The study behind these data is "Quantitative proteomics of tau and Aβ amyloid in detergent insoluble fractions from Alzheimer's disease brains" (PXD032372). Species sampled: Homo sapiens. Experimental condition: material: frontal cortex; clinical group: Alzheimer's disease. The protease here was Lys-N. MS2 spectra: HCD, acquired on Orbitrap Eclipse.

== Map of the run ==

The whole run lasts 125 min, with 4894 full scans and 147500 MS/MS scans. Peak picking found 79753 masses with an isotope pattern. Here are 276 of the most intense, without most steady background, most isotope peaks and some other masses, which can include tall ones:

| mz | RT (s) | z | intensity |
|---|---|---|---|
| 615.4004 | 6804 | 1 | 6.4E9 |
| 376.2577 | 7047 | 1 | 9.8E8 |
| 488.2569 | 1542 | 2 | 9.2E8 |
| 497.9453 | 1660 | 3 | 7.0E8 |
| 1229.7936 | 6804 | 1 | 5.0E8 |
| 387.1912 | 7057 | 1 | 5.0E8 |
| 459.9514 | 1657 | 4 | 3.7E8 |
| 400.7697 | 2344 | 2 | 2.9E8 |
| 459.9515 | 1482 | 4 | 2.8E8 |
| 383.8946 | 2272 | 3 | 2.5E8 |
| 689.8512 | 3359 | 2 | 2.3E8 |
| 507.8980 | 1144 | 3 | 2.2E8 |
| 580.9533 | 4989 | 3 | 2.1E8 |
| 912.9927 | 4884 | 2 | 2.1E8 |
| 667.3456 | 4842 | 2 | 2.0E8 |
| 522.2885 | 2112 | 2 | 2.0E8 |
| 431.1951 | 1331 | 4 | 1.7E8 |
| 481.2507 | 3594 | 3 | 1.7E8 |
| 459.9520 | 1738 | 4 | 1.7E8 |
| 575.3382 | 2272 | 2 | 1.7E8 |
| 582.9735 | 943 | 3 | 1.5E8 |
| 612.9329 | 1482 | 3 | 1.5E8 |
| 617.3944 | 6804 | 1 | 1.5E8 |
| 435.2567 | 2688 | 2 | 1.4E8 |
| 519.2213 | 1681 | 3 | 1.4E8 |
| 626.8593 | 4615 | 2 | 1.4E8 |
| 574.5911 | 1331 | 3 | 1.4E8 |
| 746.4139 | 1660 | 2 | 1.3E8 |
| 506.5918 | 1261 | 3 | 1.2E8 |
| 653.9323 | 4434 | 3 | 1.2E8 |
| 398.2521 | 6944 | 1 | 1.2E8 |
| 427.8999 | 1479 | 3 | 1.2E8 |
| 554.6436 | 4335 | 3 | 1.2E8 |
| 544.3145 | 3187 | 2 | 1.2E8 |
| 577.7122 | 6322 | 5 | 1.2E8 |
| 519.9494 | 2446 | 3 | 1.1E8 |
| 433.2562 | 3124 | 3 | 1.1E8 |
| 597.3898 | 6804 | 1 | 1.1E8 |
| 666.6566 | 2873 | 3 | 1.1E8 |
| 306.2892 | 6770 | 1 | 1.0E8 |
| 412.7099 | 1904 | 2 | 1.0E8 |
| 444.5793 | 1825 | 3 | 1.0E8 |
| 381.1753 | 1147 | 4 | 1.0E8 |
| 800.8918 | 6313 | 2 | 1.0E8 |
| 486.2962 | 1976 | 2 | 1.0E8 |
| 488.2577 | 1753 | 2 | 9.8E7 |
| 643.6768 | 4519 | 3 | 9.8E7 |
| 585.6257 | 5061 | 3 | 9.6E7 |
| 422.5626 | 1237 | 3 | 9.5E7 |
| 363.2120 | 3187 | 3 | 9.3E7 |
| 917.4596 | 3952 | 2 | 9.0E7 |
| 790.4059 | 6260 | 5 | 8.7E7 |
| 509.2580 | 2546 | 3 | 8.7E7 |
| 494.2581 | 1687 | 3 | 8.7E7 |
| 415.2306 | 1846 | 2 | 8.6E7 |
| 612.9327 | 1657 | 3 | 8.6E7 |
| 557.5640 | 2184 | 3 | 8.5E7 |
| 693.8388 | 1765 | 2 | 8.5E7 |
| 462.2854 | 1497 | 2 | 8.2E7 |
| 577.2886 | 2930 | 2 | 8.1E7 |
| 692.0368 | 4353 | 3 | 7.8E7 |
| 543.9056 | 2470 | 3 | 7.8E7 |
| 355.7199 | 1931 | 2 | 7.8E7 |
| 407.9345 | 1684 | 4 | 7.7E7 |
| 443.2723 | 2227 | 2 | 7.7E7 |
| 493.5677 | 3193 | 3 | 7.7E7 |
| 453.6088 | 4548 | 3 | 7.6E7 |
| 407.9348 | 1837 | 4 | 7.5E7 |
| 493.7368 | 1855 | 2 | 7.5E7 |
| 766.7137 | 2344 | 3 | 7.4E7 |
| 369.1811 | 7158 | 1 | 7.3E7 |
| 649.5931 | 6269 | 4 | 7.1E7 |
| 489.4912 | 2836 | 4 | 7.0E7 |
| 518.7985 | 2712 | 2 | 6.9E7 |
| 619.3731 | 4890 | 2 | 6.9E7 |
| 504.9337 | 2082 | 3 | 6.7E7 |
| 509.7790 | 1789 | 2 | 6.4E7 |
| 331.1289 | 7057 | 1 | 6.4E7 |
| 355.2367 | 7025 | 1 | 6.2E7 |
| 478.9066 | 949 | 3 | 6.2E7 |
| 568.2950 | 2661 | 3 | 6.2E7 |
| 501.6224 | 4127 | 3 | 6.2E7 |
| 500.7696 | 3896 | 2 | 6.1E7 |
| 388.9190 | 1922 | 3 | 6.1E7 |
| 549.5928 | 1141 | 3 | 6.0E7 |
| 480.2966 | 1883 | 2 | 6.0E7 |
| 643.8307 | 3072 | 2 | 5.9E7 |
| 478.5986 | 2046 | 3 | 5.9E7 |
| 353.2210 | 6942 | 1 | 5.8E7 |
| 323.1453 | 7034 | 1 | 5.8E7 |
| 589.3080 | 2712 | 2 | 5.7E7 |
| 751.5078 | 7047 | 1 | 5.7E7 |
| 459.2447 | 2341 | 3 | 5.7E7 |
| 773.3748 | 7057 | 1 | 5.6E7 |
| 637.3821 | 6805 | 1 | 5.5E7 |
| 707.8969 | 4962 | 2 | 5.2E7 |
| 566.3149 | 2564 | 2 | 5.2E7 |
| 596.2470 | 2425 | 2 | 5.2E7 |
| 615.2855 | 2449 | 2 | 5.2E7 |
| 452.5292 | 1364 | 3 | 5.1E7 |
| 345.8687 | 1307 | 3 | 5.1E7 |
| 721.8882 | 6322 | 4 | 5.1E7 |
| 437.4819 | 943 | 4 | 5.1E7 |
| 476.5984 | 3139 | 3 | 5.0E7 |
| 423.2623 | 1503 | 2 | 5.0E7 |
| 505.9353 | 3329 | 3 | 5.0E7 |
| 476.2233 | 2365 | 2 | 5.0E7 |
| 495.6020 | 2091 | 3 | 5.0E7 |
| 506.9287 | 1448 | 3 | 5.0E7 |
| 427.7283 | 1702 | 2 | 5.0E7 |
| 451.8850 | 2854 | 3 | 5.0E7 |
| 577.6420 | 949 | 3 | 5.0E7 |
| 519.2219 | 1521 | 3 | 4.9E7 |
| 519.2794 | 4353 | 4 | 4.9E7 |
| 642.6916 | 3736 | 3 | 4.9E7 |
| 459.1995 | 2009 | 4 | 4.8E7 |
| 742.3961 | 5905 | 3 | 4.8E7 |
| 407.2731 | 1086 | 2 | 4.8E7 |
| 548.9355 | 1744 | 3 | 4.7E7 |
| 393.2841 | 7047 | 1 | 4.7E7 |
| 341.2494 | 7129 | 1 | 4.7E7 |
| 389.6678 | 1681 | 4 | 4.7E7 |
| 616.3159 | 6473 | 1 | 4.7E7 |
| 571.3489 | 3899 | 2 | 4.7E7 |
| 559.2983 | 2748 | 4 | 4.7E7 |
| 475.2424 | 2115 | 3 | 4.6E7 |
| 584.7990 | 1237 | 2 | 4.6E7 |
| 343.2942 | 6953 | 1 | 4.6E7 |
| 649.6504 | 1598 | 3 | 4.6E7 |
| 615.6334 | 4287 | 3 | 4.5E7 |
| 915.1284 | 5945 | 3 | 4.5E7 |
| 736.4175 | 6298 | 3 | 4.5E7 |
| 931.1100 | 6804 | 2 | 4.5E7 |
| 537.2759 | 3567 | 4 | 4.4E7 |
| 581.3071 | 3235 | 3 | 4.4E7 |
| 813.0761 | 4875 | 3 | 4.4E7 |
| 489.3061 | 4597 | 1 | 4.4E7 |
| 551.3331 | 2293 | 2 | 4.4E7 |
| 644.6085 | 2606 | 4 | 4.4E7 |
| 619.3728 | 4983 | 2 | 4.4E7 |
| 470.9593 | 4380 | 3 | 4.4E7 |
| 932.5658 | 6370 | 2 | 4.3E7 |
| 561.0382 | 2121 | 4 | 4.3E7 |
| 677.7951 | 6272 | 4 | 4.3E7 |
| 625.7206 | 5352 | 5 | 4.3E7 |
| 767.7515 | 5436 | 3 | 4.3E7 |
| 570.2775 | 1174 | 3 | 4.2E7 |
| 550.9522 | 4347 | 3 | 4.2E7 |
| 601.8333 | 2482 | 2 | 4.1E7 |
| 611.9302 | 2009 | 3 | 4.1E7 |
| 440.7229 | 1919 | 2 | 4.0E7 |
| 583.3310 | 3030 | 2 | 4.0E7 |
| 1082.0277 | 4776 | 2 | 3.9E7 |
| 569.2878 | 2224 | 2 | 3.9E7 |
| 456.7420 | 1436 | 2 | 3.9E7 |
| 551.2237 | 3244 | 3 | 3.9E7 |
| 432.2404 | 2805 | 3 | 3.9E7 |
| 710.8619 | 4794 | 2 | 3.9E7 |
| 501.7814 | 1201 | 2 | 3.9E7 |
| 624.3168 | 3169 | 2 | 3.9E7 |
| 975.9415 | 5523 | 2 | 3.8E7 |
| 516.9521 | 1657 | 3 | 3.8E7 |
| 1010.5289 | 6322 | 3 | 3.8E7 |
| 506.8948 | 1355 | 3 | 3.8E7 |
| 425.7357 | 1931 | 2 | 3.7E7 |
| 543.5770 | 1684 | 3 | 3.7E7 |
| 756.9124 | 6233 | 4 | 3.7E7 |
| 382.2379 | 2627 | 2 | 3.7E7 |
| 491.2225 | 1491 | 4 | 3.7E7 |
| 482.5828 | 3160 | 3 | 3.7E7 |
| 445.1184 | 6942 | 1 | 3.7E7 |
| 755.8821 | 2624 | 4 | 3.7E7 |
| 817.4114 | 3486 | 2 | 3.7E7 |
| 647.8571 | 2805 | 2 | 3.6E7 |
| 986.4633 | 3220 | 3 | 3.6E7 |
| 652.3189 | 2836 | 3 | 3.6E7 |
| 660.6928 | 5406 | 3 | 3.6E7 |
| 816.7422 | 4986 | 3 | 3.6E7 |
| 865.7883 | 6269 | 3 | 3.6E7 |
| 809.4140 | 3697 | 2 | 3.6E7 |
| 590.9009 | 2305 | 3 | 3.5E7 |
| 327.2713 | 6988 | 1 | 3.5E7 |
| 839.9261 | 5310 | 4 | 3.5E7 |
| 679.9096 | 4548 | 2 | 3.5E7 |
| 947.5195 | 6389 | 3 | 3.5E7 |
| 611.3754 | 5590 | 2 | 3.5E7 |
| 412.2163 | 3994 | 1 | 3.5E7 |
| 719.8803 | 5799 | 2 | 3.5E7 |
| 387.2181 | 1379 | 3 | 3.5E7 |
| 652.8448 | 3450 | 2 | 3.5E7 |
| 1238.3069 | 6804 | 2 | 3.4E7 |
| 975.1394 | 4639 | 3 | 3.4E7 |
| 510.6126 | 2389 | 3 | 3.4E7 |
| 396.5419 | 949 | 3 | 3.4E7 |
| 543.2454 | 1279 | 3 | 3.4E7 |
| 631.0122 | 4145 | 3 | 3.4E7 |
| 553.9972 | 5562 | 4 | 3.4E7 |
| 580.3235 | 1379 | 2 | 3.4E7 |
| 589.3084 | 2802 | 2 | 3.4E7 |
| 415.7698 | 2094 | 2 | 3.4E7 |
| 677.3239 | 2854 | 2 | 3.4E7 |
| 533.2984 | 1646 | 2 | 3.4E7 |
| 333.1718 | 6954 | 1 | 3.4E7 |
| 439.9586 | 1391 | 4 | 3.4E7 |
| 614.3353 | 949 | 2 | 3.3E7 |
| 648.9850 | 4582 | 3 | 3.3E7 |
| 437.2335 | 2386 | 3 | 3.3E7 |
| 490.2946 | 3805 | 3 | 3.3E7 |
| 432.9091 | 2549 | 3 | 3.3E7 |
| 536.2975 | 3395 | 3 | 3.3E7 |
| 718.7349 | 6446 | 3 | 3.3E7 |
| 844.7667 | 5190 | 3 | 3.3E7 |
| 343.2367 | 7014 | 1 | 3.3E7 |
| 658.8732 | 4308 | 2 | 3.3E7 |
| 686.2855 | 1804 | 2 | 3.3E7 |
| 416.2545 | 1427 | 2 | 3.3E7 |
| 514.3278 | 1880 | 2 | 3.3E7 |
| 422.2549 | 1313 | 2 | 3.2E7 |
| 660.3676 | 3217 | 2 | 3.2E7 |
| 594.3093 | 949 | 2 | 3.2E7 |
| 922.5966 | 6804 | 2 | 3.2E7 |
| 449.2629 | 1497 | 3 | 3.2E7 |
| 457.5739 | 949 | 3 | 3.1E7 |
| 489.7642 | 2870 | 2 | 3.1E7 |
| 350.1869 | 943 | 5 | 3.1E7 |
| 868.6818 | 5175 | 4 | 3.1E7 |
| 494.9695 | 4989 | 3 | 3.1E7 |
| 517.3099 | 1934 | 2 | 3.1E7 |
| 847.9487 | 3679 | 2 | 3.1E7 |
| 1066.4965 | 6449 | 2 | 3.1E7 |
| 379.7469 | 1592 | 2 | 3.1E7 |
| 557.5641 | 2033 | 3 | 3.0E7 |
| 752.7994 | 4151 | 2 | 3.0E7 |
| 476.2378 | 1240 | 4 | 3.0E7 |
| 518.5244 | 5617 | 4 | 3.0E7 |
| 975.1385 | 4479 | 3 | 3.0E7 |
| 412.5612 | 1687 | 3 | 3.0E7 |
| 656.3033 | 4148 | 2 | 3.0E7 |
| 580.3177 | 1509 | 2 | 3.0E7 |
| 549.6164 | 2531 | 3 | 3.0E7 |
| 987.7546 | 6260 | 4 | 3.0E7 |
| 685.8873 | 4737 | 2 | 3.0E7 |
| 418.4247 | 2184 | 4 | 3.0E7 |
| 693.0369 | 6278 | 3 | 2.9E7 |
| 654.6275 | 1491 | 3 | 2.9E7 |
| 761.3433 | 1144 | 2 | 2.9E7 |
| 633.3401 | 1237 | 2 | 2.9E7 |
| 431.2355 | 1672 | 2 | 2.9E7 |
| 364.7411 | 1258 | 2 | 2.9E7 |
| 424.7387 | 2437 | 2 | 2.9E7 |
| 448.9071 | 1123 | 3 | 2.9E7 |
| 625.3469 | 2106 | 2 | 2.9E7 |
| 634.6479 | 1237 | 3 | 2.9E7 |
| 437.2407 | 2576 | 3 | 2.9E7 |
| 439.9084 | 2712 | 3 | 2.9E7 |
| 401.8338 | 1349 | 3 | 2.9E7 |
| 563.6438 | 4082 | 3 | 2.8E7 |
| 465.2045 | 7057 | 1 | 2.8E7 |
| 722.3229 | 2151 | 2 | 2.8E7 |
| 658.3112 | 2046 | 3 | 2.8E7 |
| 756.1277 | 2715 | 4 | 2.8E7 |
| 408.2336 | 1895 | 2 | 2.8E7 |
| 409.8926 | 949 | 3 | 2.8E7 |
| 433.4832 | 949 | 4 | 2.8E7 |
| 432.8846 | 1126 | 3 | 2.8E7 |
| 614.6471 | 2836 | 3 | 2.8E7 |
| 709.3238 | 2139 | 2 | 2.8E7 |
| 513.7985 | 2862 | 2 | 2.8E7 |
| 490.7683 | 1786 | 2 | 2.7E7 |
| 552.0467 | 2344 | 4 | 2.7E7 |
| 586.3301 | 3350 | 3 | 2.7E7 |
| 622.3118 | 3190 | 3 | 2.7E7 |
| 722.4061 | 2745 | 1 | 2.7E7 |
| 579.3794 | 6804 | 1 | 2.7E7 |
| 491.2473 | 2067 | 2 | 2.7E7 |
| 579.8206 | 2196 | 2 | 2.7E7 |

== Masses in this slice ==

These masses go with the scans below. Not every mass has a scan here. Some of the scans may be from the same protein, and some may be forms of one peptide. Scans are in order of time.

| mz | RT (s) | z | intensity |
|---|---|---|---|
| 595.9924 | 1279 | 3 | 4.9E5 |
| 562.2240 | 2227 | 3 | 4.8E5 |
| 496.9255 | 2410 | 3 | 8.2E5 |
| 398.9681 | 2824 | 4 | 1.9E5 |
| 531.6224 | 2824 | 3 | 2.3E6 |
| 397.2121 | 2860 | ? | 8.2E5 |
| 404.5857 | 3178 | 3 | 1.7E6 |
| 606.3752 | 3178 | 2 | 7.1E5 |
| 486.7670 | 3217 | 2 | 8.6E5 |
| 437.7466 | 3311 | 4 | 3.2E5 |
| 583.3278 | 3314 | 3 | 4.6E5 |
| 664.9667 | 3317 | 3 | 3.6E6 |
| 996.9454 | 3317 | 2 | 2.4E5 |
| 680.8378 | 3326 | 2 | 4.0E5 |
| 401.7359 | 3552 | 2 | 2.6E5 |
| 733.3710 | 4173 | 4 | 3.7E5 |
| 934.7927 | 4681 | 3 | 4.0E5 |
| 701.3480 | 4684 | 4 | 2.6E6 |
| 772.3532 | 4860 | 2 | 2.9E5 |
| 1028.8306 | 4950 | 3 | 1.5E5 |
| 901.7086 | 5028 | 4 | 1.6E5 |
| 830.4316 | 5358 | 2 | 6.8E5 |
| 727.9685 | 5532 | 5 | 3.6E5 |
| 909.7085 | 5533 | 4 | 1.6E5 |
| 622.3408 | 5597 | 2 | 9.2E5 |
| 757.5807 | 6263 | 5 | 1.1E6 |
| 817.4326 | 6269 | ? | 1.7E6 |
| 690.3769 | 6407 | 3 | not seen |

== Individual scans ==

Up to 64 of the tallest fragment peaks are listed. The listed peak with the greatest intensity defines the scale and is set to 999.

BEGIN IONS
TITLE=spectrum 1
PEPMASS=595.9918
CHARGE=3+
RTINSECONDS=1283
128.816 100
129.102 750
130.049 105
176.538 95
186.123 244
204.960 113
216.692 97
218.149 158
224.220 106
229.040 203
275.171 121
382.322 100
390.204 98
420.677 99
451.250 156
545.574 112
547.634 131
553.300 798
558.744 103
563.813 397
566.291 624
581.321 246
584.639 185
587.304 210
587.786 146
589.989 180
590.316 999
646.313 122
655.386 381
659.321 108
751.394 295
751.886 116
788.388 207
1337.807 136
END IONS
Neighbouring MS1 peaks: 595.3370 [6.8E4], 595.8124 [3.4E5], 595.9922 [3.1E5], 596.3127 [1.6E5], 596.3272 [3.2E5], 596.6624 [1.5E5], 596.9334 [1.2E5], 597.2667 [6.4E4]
Ranking: {"KRALADTENLRQRSQ": "90%"}
Protein: GrpE protein homolog 1, mitochondrial (GRPEL1, Q9HAV7)
Ion assignments: 390.204 (y3); 451.250 (y7^2); 566.291 (y9^2); 659.321 (y11^2); 751.394 (y13^2); 655.386 (b6); 130.049 (y1-NH3); 589.989 (prec-H2O^3); 590.316 (prec-NH3^3)

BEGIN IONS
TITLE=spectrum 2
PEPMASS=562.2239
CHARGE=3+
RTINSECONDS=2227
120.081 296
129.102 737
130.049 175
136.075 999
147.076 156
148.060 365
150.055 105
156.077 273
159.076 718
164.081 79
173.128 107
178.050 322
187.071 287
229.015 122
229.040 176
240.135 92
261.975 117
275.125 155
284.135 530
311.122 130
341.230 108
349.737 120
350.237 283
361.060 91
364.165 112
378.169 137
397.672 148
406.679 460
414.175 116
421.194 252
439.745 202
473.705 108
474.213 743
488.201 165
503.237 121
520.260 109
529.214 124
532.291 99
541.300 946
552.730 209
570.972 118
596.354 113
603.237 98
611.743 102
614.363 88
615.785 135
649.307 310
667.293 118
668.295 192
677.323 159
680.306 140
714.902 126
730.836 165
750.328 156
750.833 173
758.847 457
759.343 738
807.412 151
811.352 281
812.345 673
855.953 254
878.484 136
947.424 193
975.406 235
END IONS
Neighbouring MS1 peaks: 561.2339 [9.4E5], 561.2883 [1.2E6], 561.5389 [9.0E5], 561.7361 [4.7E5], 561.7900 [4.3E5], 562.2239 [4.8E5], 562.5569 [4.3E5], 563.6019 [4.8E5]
Ranking: no confident match

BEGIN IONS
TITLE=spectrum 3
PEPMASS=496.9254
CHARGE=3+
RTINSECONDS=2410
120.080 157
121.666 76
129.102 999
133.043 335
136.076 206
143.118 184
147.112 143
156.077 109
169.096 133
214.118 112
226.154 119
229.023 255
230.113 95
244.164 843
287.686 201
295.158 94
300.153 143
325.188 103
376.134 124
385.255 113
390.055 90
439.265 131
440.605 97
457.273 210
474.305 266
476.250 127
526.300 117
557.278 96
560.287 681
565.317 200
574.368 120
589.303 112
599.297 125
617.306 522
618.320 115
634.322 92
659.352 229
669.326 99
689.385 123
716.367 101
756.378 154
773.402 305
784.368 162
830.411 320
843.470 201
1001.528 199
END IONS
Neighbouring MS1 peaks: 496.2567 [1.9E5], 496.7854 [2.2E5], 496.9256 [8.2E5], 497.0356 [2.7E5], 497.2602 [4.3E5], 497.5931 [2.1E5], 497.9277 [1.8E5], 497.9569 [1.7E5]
Ranking: {"KLGGTC[Carbamidomethyl]VNVGC[Carbamidomethyl]VPK": "99%"}
Protein: Glutathione reductase, mitochondrial (GSR, P00390)
Ion assignments: 147.112 (y1); 244.164 (y2); 560.287 (y5); 659.352 (y6); 773.402 (y7); 457.273 (b5); 617.306 (b6); 716.367 (b7); 830.411 (b8); 129.102 (y1-H2O); 226.154 (y2-H2O); 756.378 (y7-NH3); 439.265 (b5-H2O); 599.297 (b6-H2O); 300.153 (b6-H2O^2); 214.118 (VN internal); 133.043 (imm. C(cam))

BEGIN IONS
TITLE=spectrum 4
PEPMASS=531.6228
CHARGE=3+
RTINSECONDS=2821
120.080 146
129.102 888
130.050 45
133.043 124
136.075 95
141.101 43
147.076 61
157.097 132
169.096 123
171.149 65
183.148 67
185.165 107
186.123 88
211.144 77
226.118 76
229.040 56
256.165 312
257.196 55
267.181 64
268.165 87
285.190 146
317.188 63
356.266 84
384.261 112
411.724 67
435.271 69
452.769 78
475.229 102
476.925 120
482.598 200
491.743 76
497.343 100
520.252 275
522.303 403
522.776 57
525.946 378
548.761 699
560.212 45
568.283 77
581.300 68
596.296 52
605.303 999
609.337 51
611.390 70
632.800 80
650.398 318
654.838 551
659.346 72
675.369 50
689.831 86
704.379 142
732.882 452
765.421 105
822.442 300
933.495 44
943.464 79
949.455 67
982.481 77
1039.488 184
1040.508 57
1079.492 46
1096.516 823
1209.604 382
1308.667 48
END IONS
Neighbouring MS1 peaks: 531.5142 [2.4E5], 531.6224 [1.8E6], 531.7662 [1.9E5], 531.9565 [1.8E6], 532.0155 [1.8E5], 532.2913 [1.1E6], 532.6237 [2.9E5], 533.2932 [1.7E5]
Ranking: {"KGVVLGGC[Carbamidomethyl]GDKSIRF": "99%"}
Protein: 4-aminobutyrate aminotransferase, mitochondrial (ABAT, P80404)
Ion assignments: 435.271 (y3); 522.303 (y4); 650.398 (y5); 765.421 (y6); 822.442 (y7); 411.724 (y7^2); 982.481 (y8); 491.743 (y8^2); 1039.488 (y9); 520.252 (y9^2); 1096.516 (y10); 548.761 (y10^2); 1209.604 (y11); 605.303 (y11^2); 1308.667 (y12); 654.838 (y12^2); 704.379 (y13^2); 732.882 (y14^2); 186.123 (b2); 285.190 (b3); 384.261 (b4); 497.343 (b5); 611.390 (b7); 943.464 (b10); 317.188 (y5-NH3^2); 1079.492 (y10-NH3); 596.296 (y11-H2O^2); 169.096 (b2-NH3); 267.181 (b3-H2O); 268.165 (b3-NH3); 257.196 (a3); 356.266 (a4); 525.946 (prec-NH3^3); 129.102 (GV-CO internal); 157.097 (GV internal); 256.165 (GVV internal); 120.080 (imm. F); 133.043 (imm. C(cam))

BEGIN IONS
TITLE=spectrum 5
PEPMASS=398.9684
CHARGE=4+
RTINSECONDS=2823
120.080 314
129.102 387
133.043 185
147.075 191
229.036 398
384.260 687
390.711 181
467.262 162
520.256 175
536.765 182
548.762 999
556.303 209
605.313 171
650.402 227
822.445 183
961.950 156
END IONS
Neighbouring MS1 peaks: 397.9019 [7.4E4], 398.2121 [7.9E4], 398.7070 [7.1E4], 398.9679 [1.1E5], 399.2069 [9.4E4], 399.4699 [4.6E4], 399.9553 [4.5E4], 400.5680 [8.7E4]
The same neutral mass as scan 4, at another charge and at about the same time. The peaks in common include scan 4's b4, y5, y7, y9^2, y10^2 and y11^2.
Ranking: {"KGVVLGGC[Carbamidomethyl]GDKSIRF": "90%"}
Protein: 4-aminobutyrate aminotransferase, mitochondrial (ABAT, P80404)
Ion assignments: 650.402 (y5); 822.445 (y7); 520.256 (y9^2); 548.762 (y10^2); 605.313 (y11^2); 384.260 (b4); 120.080 (imm. F); 133.043 (imm. C(cam))

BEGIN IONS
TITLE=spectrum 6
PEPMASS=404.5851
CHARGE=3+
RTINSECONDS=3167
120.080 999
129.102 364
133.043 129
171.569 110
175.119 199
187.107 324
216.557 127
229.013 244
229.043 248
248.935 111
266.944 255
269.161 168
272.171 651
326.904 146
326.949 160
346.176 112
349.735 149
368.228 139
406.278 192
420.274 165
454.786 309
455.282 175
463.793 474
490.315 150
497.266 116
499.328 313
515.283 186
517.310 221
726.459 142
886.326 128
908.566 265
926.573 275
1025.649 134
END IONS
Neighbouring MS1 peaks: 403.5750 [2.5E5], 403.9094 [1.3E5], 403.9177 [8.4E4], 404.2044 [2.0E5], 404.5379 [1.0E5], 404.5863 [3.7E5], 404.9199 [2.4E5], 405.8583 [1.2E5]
Ranking: {"KLRQSLLSVAP": "90%"}
Protein: 4-aminobutyrate aminotransferase, mitochondrial (ABAT, P80404)
Ion assignments: 187.107 (y2); 726.459 (b6); 420.274 (b7^2); 926.573 (b8); 463.793 (b8^2); 1025.649 (b9); 908.566 (b8-H2O); 454.786 (b8-H2O^2); 455.282 (b8-NH3^2)

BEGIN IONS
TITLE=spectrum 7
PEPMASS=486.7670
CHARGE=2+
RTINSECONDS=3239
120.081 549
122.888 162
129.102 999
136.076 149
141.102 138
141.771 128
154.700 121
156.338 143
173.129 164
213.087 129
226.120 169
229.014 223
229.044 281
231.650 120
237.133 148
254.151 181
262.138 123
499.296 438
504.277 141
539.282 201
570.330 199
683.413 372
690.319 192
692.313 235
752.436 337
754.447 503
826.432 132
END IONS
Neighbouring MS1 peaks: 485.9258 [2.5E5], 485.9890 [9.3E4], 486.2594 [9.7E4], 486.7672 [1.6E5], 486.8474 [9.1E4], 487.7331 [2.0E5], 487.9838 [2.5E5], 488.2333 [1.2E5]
Ranking: none found

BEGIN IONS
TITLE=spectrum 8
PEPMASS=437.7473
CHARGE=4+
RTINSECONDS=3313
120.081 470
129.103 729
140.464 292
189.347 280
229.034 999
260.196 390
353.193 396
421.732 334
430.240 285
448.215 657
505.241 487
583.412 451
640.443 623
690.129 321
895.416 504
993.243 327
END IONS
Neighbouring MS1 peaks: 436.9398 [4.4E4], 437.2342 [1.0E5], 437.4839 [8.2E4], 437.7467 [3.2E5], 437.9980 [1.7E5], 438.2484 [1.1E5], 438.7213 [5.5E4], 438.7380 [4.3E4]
Ranking: {"KHNELTGDNVGPLILK": "90%"}
Protein: CDGSH iron-sulfur domain-containing protein 2 (CISD2, Q8N5K1)
Ion assignments: 260.196 (y2); 583.412 (y5); 640.443 (y6); 895.416 (b8); 448.215 (b8^2); 505.241 (b9^2); 129.103 (y1-H2O); 353.193 (b6-H2O^2)

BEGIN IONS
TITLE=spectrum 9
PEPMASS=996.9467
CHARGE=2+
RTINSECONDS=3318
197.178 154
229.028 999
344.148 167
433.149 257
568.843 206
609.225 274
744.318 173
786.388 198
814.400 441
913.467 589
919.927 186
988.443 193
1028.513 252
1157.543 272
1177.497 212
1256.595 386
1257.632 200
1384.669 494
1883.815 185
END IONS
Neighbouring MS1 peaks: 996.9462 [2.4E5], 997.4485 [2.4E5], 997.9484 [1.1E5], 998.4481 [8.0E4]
Ranking: {"KHGC[Carbamidomethyl]AFLVDEVQTGGGC[Carbamidomethyl]TG": "90%"}
Protein: 4-aminobutyrate aminotransferase, mitochondrial (ABAT, P80404)
Ion assignments: 609.225 (y7); 814.400 (b7); 913.467 (b8); 1028.513 (b9); 1157.543 (b10); 1256.595 (b11); 1384.669 (b12); 433.149 (y5-H2O); 988.443 (prec-NH3^2)

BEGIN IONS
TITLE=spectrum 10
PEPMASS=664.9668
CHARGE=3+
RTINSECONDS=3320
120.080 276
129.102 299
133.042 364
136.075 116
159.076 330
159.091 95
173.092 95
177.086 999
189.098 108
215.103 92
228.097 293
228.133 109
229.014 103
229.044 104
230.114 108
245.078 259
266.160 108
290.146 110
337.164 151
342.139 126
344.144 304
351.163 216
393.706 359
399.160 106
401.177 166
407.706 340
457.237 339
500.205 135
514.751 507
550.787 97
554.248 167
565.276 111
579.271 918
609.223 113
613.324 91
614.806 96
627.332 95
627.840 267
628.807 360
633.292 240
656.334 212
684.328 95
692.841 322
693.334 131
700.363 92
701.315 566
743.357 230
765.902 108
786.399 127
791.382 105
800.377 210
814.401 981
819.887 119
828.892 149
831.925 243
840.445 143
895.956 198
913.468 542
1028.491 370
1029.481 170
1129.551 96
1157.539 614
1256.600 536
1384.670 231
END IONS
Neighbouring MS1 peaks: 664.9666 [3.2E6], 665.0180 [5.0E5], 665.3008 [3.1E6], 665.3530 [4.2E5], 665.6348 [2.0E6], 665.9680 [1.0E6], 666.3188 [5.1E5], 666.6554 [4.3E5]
The same neutral mass as scan 9, in a different charge state and at about the same time. Shared peaks include that scan's b7, b8, b9, b10, b11, b12 and y7.
Ranking: {"KHGC[Carbamidomethyl]AFLVDEVQTGGGC[Carbamidomethyl]TG": "99%"}
Protein: 4-aminobutyrate aminotransferase, mitochondrial (ABAT, P80404)
Ion assignments: 177.086 (y2); 609.223 (y7); 266.160 (b2); 554.248 (b5); 701.315 (b6); 351.163 (b6^2); 814.401 (b7); 407.706 (b7^2); 913.468 (b8); 457.237 (b8^2); 1028.491 (b9); 514.751 (b9^2); 1157.539 (b10); 579.271 (b10^2); 1256.600 (b11); 628.807 (b11^2); 1384.670 (b12); 692.841 (b12^2); 743.357 (b13^2); 800.377 (b15^2); 828.892 (b16^2); 159.076 (y2-H2O); 684.328 (b12-NH3^2); 791.382 (b15-H2O^2); 819.887 (b16-H2O^2); 215.103 (VD internal); 228.133 (VQ internal); 230.114 (QT internal); 245.078 (DE internal); 344.144 (VDE internal); 120.080 (imm. F); 133.042 (imm. C(cam))

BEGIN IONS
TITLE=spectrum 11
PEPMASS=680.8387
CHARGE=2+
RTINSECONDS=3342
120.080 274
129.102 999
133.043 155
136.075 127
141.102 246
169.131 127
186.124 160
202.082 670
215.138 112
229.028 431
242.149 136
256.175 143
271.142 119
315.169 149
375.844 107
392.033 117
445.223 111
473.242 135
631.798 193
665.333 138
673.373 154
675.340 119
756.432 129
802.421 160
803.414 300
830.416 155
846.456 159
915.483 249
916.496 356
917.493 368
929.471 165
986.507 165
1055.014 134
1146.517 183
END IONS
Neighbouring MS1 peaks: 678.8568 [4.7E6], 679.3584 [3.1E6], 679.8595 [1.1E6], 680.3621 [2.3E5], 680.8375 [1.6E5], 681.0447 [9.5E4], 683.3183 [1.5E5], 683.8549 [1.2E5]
Ranking: {"KLGGTC[Carbamidomethyl]VNVGC[Carbamidomethyl]VP": "90%"}
Protein: Glutathione reductase, mitochondrial (GSR, P00390)
Ion assignments: 215.138 (y2); 830.416 (b8); 929.471 (b9); 986.507 (b10); 1146.517 (b11); 802.421 (a8); 133.043 (imm. C(cam))

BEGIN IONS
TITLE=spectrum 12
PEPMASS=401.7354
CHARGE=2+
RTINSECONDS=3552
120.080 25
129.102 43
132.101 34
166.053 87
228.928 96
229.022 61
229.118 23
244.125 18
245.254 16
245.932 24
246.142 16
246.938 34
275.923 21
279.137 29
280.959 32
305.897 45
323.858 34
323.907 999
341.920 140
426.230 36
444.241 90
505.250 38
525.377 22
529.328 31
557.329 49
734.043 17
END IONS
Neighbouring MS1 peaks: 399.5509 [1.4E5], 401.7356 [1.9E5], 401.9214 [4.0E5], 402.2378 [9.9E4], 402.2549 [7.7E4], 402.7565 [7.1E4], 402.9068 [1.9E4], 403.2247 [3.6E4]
Ranking: {"KDSLINL": "80%"}
Protein: CDGSH iron-sulfur domain-containing protein 2 (CISD2, Q8N5K1) (or a close relative), if the peptide is right
Ion assignments: 132.101 (y1); 246.142 (y2); 244.125 (b2); 444.241 (b4); 557.329 (b5); 229.118 (y2-NH3); 426.230 (b4-H2O); 529.328 (a5)

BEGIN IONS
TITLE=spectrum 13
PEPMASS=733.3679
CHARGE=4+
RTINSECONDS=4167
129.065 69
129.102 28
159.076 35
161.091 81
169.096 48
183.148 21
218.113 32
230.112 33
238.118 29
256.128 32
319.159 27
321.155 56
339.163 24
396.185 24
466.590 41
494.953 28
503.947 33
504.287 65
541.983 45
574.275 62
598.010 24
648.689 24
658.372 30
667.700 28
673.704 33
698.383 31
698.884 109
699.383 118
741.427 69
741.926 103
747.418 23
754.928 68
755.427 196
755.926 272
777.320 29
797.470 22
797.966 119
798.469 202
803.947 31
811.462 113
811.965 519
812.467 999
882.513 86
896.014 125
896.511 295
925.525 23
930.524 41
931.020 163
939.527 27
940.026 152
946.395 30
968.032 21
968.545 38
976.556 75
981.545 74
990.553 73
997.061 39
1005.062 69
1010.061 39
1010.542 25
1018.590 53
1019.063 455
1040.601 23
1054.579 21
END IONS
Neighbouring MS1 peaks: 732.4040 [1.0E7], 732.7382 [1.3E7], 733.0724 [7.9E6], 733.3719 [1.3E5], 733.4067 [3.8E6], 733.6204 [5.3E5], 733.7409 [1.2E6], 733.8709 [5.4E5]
Ranking: {"KKTVAGIIVEPIQSEGGDNHASDDFFR": "45%", "AQMQAFVSESQRAAELEEKRRYRF": "5%"}
Protein: 4-aminobutyrate aminotransferase, mitochondrial (ABAT, P80404), if the peptide is right
Ion assignments (top candidate): 777.320 (y14^2); 946.395 (y17^2); 129.102 (b2^2); 797.470 (b15^2)

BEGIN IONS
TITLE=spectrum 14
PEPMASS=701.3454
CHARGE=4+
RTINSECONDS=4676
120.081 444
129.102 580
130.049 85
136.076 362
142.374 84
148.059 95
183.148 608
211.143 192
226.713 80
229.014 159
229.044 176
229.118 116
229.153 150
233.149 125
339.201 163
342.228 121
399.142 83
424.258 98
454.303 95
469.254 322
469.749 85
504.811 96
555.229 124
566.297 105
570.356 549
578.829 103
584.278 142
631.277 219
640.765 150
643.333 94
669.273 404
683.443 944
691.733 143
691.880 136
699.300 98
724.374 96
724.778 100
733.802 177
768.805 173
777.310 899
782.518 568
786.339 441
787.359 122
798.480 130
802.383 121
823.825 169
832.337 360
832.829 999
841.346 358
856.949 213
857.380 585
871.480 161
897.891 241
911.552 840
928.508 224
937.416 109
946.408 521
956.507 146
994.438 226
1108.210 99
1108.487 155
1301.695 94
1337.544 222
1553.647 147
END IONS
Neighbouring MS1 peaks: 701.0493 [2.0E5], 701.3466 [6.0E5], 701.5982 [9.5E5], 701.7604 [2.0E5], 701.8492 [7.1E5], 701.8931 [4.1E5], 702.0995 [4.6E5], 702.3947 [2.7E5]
Ranking: {"KTVAGIIVEPIQSEGGDNHASDDFFR": "99%"}
Protein: 4-aminobutyrate aminotransferase, mitochondrial (ABAT, P80404)
Ion assignments: 469.254 (y3); 584.278 (y4); 699.300 (y5); 786.339 (y6); 857.380 (y7); 994.438 (y8); 1108.487 (y9); 640.765 (y11^2); 1337.544 (y12); 669.273 (y12^2); 733.802 (y13^2); 1553.647 (y14); 777.310 (y14^2); 841.346 (y15^2); 897.891 (y16^2); 946.408 (y17^2); 631.277 (y17^3); 570.356 (b6); 683.443 (b7); 342.228 (b7^2); 782.518 (b8); 911.552 (b9); 504.811 (b10^2); 768.805 (y14-NH3^2); 832.337 (y15-H2O^2); 832.829 (y15-NH3^2); 937.416 (y17-H2O^2); 183.148 (PI-CO internal); 211.143 (PI internal); 229.118 (VE internal); 339.201 (PIQ internal); 120.081 (imm. F)

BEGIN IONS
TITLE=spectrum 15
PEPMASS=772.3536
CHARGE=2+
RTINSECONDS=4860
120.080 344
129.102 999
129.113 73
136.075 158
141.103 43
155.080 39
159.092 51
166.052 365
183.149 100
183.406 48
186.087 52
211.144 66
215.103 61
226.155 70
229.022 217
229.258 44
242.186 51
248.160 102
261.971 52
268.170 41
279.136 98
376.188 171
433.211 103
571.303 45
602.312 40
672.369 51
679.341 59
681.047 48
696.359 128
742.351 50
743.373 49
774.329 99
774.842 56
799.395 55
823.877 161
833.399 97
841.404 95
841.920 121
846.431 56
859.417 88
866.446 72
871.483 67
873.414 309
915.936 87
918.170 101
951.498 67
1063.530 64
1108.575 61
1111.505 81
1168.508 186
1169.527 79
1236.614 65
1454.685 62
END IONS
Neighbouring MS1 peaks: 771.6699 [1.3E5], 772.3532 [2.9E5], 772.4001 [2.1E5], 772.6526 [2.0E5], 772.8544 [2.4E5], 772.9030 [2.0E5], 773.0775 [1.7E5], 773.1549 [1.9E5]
Ranking: {"KVDVEFDYDGPLM[Oxidation]": "99%"}
Protein: 4-aminobutyrate aminotransferase, mitochondrial (ABAT, P80404)
Ion assignments: 166.052 (y1); 279.136 (y2); 376.188 (y3); 433.211 (y4); 571.303 (b5); 833.399 (b7); 1168.508 (b10); 211.144 (b2-NH3); 120.080 (imm. F); 136.075 (imm. Y)

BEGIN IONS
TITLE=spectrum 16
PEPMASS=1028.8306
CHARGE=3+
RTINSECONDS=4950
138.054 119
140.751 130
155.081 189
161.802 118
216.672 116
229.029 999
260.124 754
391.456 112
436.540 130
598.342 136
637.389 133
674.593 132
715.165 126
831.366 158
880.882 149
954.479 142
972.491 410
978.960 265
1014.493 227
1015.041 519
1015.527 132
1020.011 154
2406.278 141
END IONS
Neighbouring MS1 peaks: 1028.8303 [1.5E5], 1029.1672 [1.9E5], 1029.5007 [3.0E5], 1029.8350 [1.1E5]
Ranking: {"KLDEDSGKADSDVADDVPVAQETVQVIPGS": "60%"}
Protein: Oxysterol-binding protein-related protein 2 (OSBPL2, Q9H1P3), if the peptide is right
Ion assignments: 260.124 (y3); 831.366 (b16^2); 880.882 (b17^2); 978.960 (b19^2); 1014.493 (b20^2)

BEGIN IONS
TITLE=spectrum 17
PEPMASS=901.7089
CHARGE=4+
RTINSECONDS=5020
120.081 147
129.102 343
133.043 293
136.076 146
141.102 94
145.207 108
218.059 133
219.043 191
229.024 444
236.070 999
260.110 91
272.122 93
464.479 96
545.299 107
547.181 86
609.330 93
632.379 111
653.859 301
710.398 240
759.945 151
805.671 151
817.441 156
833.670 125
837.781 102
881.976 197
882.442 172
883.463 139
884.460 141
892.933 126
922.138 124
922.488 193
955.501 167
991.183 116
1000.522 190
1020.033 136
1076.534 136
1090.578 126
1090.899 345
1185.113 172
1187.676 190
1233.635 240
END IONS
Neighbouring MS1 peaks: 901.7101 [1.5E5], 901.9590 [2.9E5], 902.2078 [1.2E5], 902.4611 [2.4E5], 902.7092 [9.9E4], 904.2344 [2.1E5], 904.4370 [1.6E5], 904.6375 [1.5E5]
Ranking: {"KLGIQTDDKGHIIVDEFQNTNVKGIYAVGDVC[Carbamidomethyl]G": "90%"}
Protein: Glutathione reductase, mitochondrial (GSR, P00390)
Ion assignments: 236.070 (y2); 653.859 (b12^2); 710.398 (b13^2); 759.945 (b14^2); 817.441 (b15^2); 545.299 (b15^3); 881.976 (b16^2); 955.501 (b17^2); 1233.635 (b22^2); 884.460 (b24^3); 1090.578 (b30^3); 218.059 (y2-H2O); 141.102 (b3-H2O^2); 272.122 (VGD internal); 120.081 (imm. F); 133.043 (imm. C(cam)); 136.076 (imm. Y)

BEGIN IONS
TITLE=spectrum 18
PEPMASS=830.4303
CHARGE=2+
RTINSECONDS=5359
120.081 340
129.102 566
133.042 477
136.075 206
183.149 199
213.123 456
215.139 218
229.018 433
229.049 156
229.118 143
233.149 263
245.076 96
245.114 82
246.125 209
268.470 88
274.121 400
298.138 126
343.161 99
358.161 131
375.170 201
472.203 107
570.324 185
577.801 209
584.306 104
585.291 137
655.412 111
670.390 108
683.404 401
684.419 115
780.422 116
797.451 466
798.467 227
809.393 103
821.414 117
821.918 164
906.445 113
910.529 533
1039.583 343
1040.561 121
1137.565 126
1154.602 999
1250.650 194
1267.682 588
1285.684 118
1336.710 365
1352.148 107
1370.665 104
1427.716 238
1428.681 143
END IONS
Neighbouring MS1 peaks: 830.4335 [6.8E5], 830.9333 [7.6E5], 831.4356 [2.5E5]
Ranking: {"KVVNEINIEDLC[Carbamidomethyl]LT": "99%"}
Protein: CDGSH iron-sulfur domain-containing protein 2 (CISD2, Q8N5K1)
Ion assignments: 233.149 (y2); 570.324 (b5); 683.404 (b6); 797.451 (b7); 910.529 (b8); 1039.583 (b9); 1154.602 (b10); 577.801 (b10^2); 1267.682 (b11); 1427.716 (b12); 215.139 (y2-H2O); 375.170 (y3-H2O); 780.422 (b7-NH3); 1137.565 (b10-NH3); 1250.650 (b11-NH3); 655.412 (a6); 821.414 (prec-H2O^2); 821.918 (prec-NH3^2); 229.118 (DL internal); 245.076 (ED internal); 246.125 (LC[Carbamidomethyl]-CO internal); 274.121 (LC[Carbamidomethyl] internal); 343.161 (VNE internal); 358.161 (IED internal); 472.203 (NIED internal); 133.042 (imm. C(cam))

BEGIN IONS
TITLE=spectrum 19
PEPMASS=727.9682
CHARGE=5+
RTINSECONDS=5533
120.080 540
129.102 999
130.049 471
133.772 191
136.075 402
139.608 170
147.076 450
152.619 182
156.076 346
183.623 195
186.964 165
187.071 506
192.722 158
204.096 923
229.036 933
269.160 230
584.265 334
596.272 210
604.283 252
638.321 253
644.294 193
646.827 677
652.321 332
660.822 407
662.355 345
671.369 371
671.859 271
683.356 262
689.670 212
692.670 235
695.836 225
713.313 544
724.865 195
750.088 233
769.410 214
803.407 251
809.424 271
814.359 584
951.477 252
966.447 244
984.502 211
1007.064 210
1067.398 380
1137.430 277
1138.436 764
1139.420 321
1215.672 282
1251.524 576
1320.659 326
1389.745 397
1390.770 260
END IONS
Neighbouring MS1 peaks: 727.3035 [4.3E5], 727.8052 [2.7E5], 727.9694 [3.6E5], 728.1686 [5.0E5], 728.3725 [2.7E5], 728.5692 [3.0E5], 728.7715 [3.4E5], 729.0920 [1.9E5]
Ranking: {"KEDSKLDYNNIPTVVFSHPPIGTVGLTEDEAIH": "90%"}
Protein: Glutathione reductase, mitochondrial (GSR, P00390)
Ion assignments: 156.076 (y1); 269.160 (y2); 584.265 (y5); 713.313 (y6); 814.359 (y7); 604.283 (b10^2); 1320.659 (b11); 660.822 (b11^2); 809.424 (b14^2); 966.447 (y9-H2O); 951.477 (y18-H2O^2); 652.321 (b11-NH3^2); 120.080 (imm. F); 136.075 (imm. Y)

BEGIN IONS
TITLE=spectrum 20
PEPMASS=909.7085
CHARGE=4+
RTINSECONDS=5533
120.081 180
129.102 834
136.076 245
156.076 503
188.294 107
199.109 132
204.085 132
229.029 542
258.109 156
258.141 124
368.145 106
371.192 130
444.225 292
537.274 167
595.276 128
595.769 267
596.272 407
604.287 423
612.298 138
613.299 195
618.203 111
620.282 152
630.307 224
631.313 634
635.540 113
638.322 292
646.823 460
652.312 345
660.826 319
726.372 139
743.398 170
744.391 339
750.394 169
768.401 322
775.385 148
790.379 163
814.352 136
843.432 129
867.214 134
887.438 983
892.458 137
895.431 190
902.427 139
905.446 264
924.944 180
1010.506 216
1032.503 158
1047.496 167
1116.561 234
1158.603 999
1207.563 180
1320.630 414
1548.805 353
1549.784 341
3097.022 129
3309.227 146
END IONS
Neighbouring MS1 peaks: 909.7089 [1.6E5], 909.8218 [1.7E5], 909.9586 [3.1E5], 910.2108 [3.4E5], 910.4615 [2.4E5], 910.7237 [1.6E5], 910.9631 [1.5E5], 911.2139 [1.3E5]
Same neutral mass as scan 19, in a different charge state and at about the same time. Shared peaks include scan 19's b10^2, b11, b11^2, y1 and y7.
Ranking: {"KEDSKLDYNNIPTVVFSHPPIGTVGLTEDEAIH": "90%"}
Protein: Glutathione reductase, mitochondrial (GSR, P00390)
Ion assignments: 156.076 (y1); 814.352 (y7); 726.372 (y14^2); 1548.805 (y15); 843.432 (y16^2); 1158.603 (y22^2); 258.141 (b2); 1207.563 (b10); 604.287 (b10^2); 1320.630 (b11); 660.826 (b11^2); 612.298 (y12-H2O^2); 595.276 (b10-H2O^2); 595.769 (b10-NH3^2); 652.312 (b11-NH3^2); 905.446 (prec-NH3^4); 120.081 (imm. F); 136.076 (imm. Y)

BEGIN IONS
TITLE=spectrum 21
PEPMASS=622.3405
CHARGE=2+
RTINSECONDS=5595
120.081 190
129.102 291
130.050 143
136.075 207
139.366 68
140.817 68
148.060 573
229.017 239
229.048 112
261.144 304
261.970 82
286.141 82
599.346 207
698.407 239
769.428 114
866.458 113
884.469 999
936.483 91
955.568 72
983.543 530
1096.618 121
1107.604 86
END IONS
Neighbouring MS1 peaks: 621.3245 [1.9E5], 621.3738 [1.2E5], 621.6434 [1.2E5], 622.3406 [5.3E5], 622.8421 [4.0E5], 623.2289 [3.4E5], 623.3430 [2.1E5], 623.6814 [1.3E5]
Ranking: {"KDLLEVADVLE": "99%"}
Protein: GrpE protein homolog 1, mitochondrial (GRPEL1, Q9HAV7)
Ion assignments: 148.060 (y1); 261.144 (y2); 599.346 (b5); 698.407 (b6); 884.469 (b8); 983.543 (b9); 1096.618 (b10); 130.050 (y1-H2O); 866.458 (b8-H2O); 286.141 (VAD internal)

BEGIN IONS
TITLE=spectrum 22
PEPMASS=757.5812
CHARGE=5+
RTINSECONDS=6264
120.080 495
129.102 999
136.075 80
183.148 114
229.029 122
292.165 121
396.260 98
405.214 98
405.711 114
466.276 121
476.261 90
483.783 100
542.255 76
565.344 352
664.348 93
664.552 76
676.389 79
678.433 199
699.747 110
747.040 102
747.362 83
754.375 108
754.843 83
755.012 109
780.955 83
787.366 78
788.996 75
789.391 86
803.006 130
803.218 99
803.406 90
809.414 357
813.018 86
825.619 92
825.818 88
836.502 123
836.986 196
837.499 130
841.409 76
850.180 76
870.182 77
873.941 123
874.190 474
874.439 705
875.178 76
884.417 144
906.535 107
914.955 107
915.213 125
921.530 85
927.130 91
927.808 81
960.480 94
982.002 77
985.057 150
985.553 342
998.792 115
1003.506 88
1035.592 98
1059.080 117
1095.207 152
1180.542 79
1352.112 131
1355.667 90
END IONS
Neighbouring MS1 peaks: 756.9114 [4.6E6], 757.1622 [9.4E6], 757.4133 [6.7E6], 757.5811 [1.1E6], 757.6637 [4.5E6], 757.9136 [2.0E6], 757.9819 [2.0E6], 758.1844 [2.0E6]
Ranking: {"KYPLEEFVKENQQEEARC[Carbamidomethyl]LEEVEDLIVKYR": "60%"}
Protein: 4-aminobutyrate aminotransferase, mitochondrial (ABAT, P80404), if the peptide is right
Ion assignments: 466.276 (y3); 565.344 (y4); 678.433 (y5); 396.260 (y6^2); 906.535 (y7); 1035.592 (y8); 292.165 (b2); 120.080 (imm. F); 136.075 (imm. Y)

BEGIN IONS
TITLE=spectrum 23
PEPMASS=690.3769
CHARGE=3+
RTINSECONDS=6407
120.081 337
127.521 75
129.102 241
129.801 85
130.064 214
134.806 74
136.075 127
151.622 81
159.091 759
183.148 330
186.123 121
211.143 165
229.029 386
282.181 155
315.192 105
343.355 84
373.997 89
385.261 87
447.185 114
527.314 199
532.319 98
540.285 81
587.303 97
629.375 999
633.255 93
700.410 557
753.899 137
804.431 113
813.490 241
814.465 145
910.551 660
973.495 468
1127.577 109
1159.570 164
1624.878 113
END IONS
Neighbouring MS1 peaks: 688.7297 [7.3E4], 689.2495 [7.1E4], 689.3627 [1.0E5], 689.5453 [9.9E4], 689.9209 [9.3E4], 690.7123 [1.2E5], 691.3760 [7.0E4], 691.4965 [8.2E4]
Ranking: {"K[Carbamidomethyl]IDIPSFDWPIAPFPRL": "40%", "[Carbamidomethyl]-KIDIPSFDWPIAPFPRL": "35%", "KID[Carbamidomethyl]IPSFDWPIAPFPRL": "10%"}
Protein: 4-aminobutyrate aminotransferase, mitochondrial (ABAT, P80404)
Ion assignments (top candidate): 385.261 (y3); 532.319 (y4); 629.375 (y5); 315.192 (y5^2); 700.410 (y6); 813.490 (y7); 910.551 (y8); 527.314 (b4); 973.495 (b8); 1159.570 (b9); 282.181 (b2-NH3); 183.148 (IP-CO internal); 211.143 (IP internal); 447.185 (PSFD internal); 120.081 (imm. F); 159.091 (imm. W)

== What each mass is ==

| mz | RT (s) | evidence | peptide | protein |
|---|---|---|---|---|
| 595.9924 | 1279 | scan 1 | KRALADTENLRQRSQ | GRPEL1 |
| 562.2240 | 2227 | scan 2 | unknown | - |
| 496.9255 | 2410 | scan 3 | KLGGTC[Carbamidomethyl]VNVGC[Carbamidomethyl]VPK | GSR |
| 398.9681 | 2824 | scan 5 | KGVVLGGC[Carbamidomethyl]GDKSIRF | ABAT |
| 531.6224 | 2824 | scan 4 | KGVVLGGC[Carbamidomethyl]GDKSIRF | ABAT |
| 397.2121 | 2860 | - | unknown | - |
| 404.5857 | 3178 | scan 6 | KLRQSLLSVAP | ABAT |
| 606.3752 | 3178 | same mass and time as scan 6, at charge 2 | KLRQSLLSVAP | ABAT |
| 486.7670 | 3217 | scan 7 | unknown | - |
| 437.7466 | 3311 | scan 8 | KHNELTGDNVGPLILK | CISD2 |
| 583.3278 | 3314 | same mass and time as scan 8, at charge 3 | KHNELTGDNVGPLILK | CISD2 |
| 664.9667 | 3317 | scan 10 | KHGC[Carbamidomethyl]AFLVDEVQTGGGC[Carbamidomethyl]TG | ABAT |
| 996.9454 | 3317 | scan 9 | KHGC[Carbamidomethyl]AFLVDEVQTGGGC[Carbamidomethyl]TG | ABAT |
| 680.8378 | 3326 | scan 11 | KLGGTC[Carbamidomethyl]VNVGC[Carbamidomethyl]VP | GSR |
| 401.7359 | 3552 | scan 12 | KDSLINL (uncertain) | CISD2 (or a close relative), if the peptide is right |
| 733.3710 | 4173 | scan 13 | KKTVAGIIVEPIQSEGGDNHASDDFFR (only a guess) | ABAT, if the peptide is right |
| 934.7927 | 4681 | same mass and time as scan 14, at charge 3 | KTVAGIIVEPIQSEGGDNHASDDFFR | ABAT |
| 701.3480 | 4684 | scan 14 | KTVAGIIVEPIQSEGGDNHASDDFFR | ABAT |
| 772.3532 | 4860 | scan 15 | KVDVEFDYDGPLM[Oxidation] | ABAT |
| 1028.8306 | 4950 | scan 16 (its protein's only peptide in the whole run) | KLDEDSGKADSDVADDVPVAQETVQVIPGS (uncertain) | OSBPL2, if the peptide is right (rests on one peptide) |
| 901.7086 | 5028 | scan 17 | KLGIQTDDKGHIIVDEFQNTNVKGIYAVGDVC[Carbamidomethyl]G | GSR |
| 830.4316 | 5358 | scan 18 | KVVNEINIEDLC[Carbamidomethyl]LT | CISD2 |
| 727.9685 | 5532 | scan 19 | KEDSKLDYNNIPTVVFSHPPIGTVGLTEDEAIH | GSR |
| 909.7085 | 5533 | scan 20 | KEDSKLDYNNIPTVVFSHPPIGTVGLTEDEAIH | GSR |
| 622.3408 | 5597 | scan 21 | KDLLEVADVLE | GRPEL1 |
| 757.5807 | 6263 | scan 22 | KYPLEEFVKENQQEEARC[Carbamidomethyl]LEEVEDLIVKYR (uncertain) | ABAT, if the peptide is right |
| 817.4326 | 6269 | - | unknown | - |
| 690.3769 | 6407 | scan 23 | K[Carbamidomethyl]IDIPSFDWPIAPFPRL (site uncertain) | ABAT |

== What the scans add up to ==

- Scans 1 and 21: 2 peptides of GrpE protein homolog 1, mitochondrial (GRPEL1, Q9HAV7). These scans cover residues 79-93 and 109-119 of its 217 residues.
- Scans 3, 11, 17, 19 and 20: 4 peptides of Glutathione reductase, mitochondrial (GSR, P00390). These scans cover residues 97-110, 346-378 and 401-433 of its 522 residues.
- Scans 4, 5, 6, 9, 10, 14, 15 and 23: 6 peptides of 4-aminobutyrate aminotransferase, mitochondrial (ABAT, P80404). These scans cover residues 34-46, 142-152, 235-251, 285-310, 318-336 and 460-474 of its 500 residues. Scans 13 and 22 may belong here too.
- Scans 8 and 18: 2 peptides of CDGSH iron-sulfur domain-containing protein 2 (CISD2, Q8N5K1). These scans cover residues 81-94 and 116-131 of its 135 residues. Scan 12 may belong here too.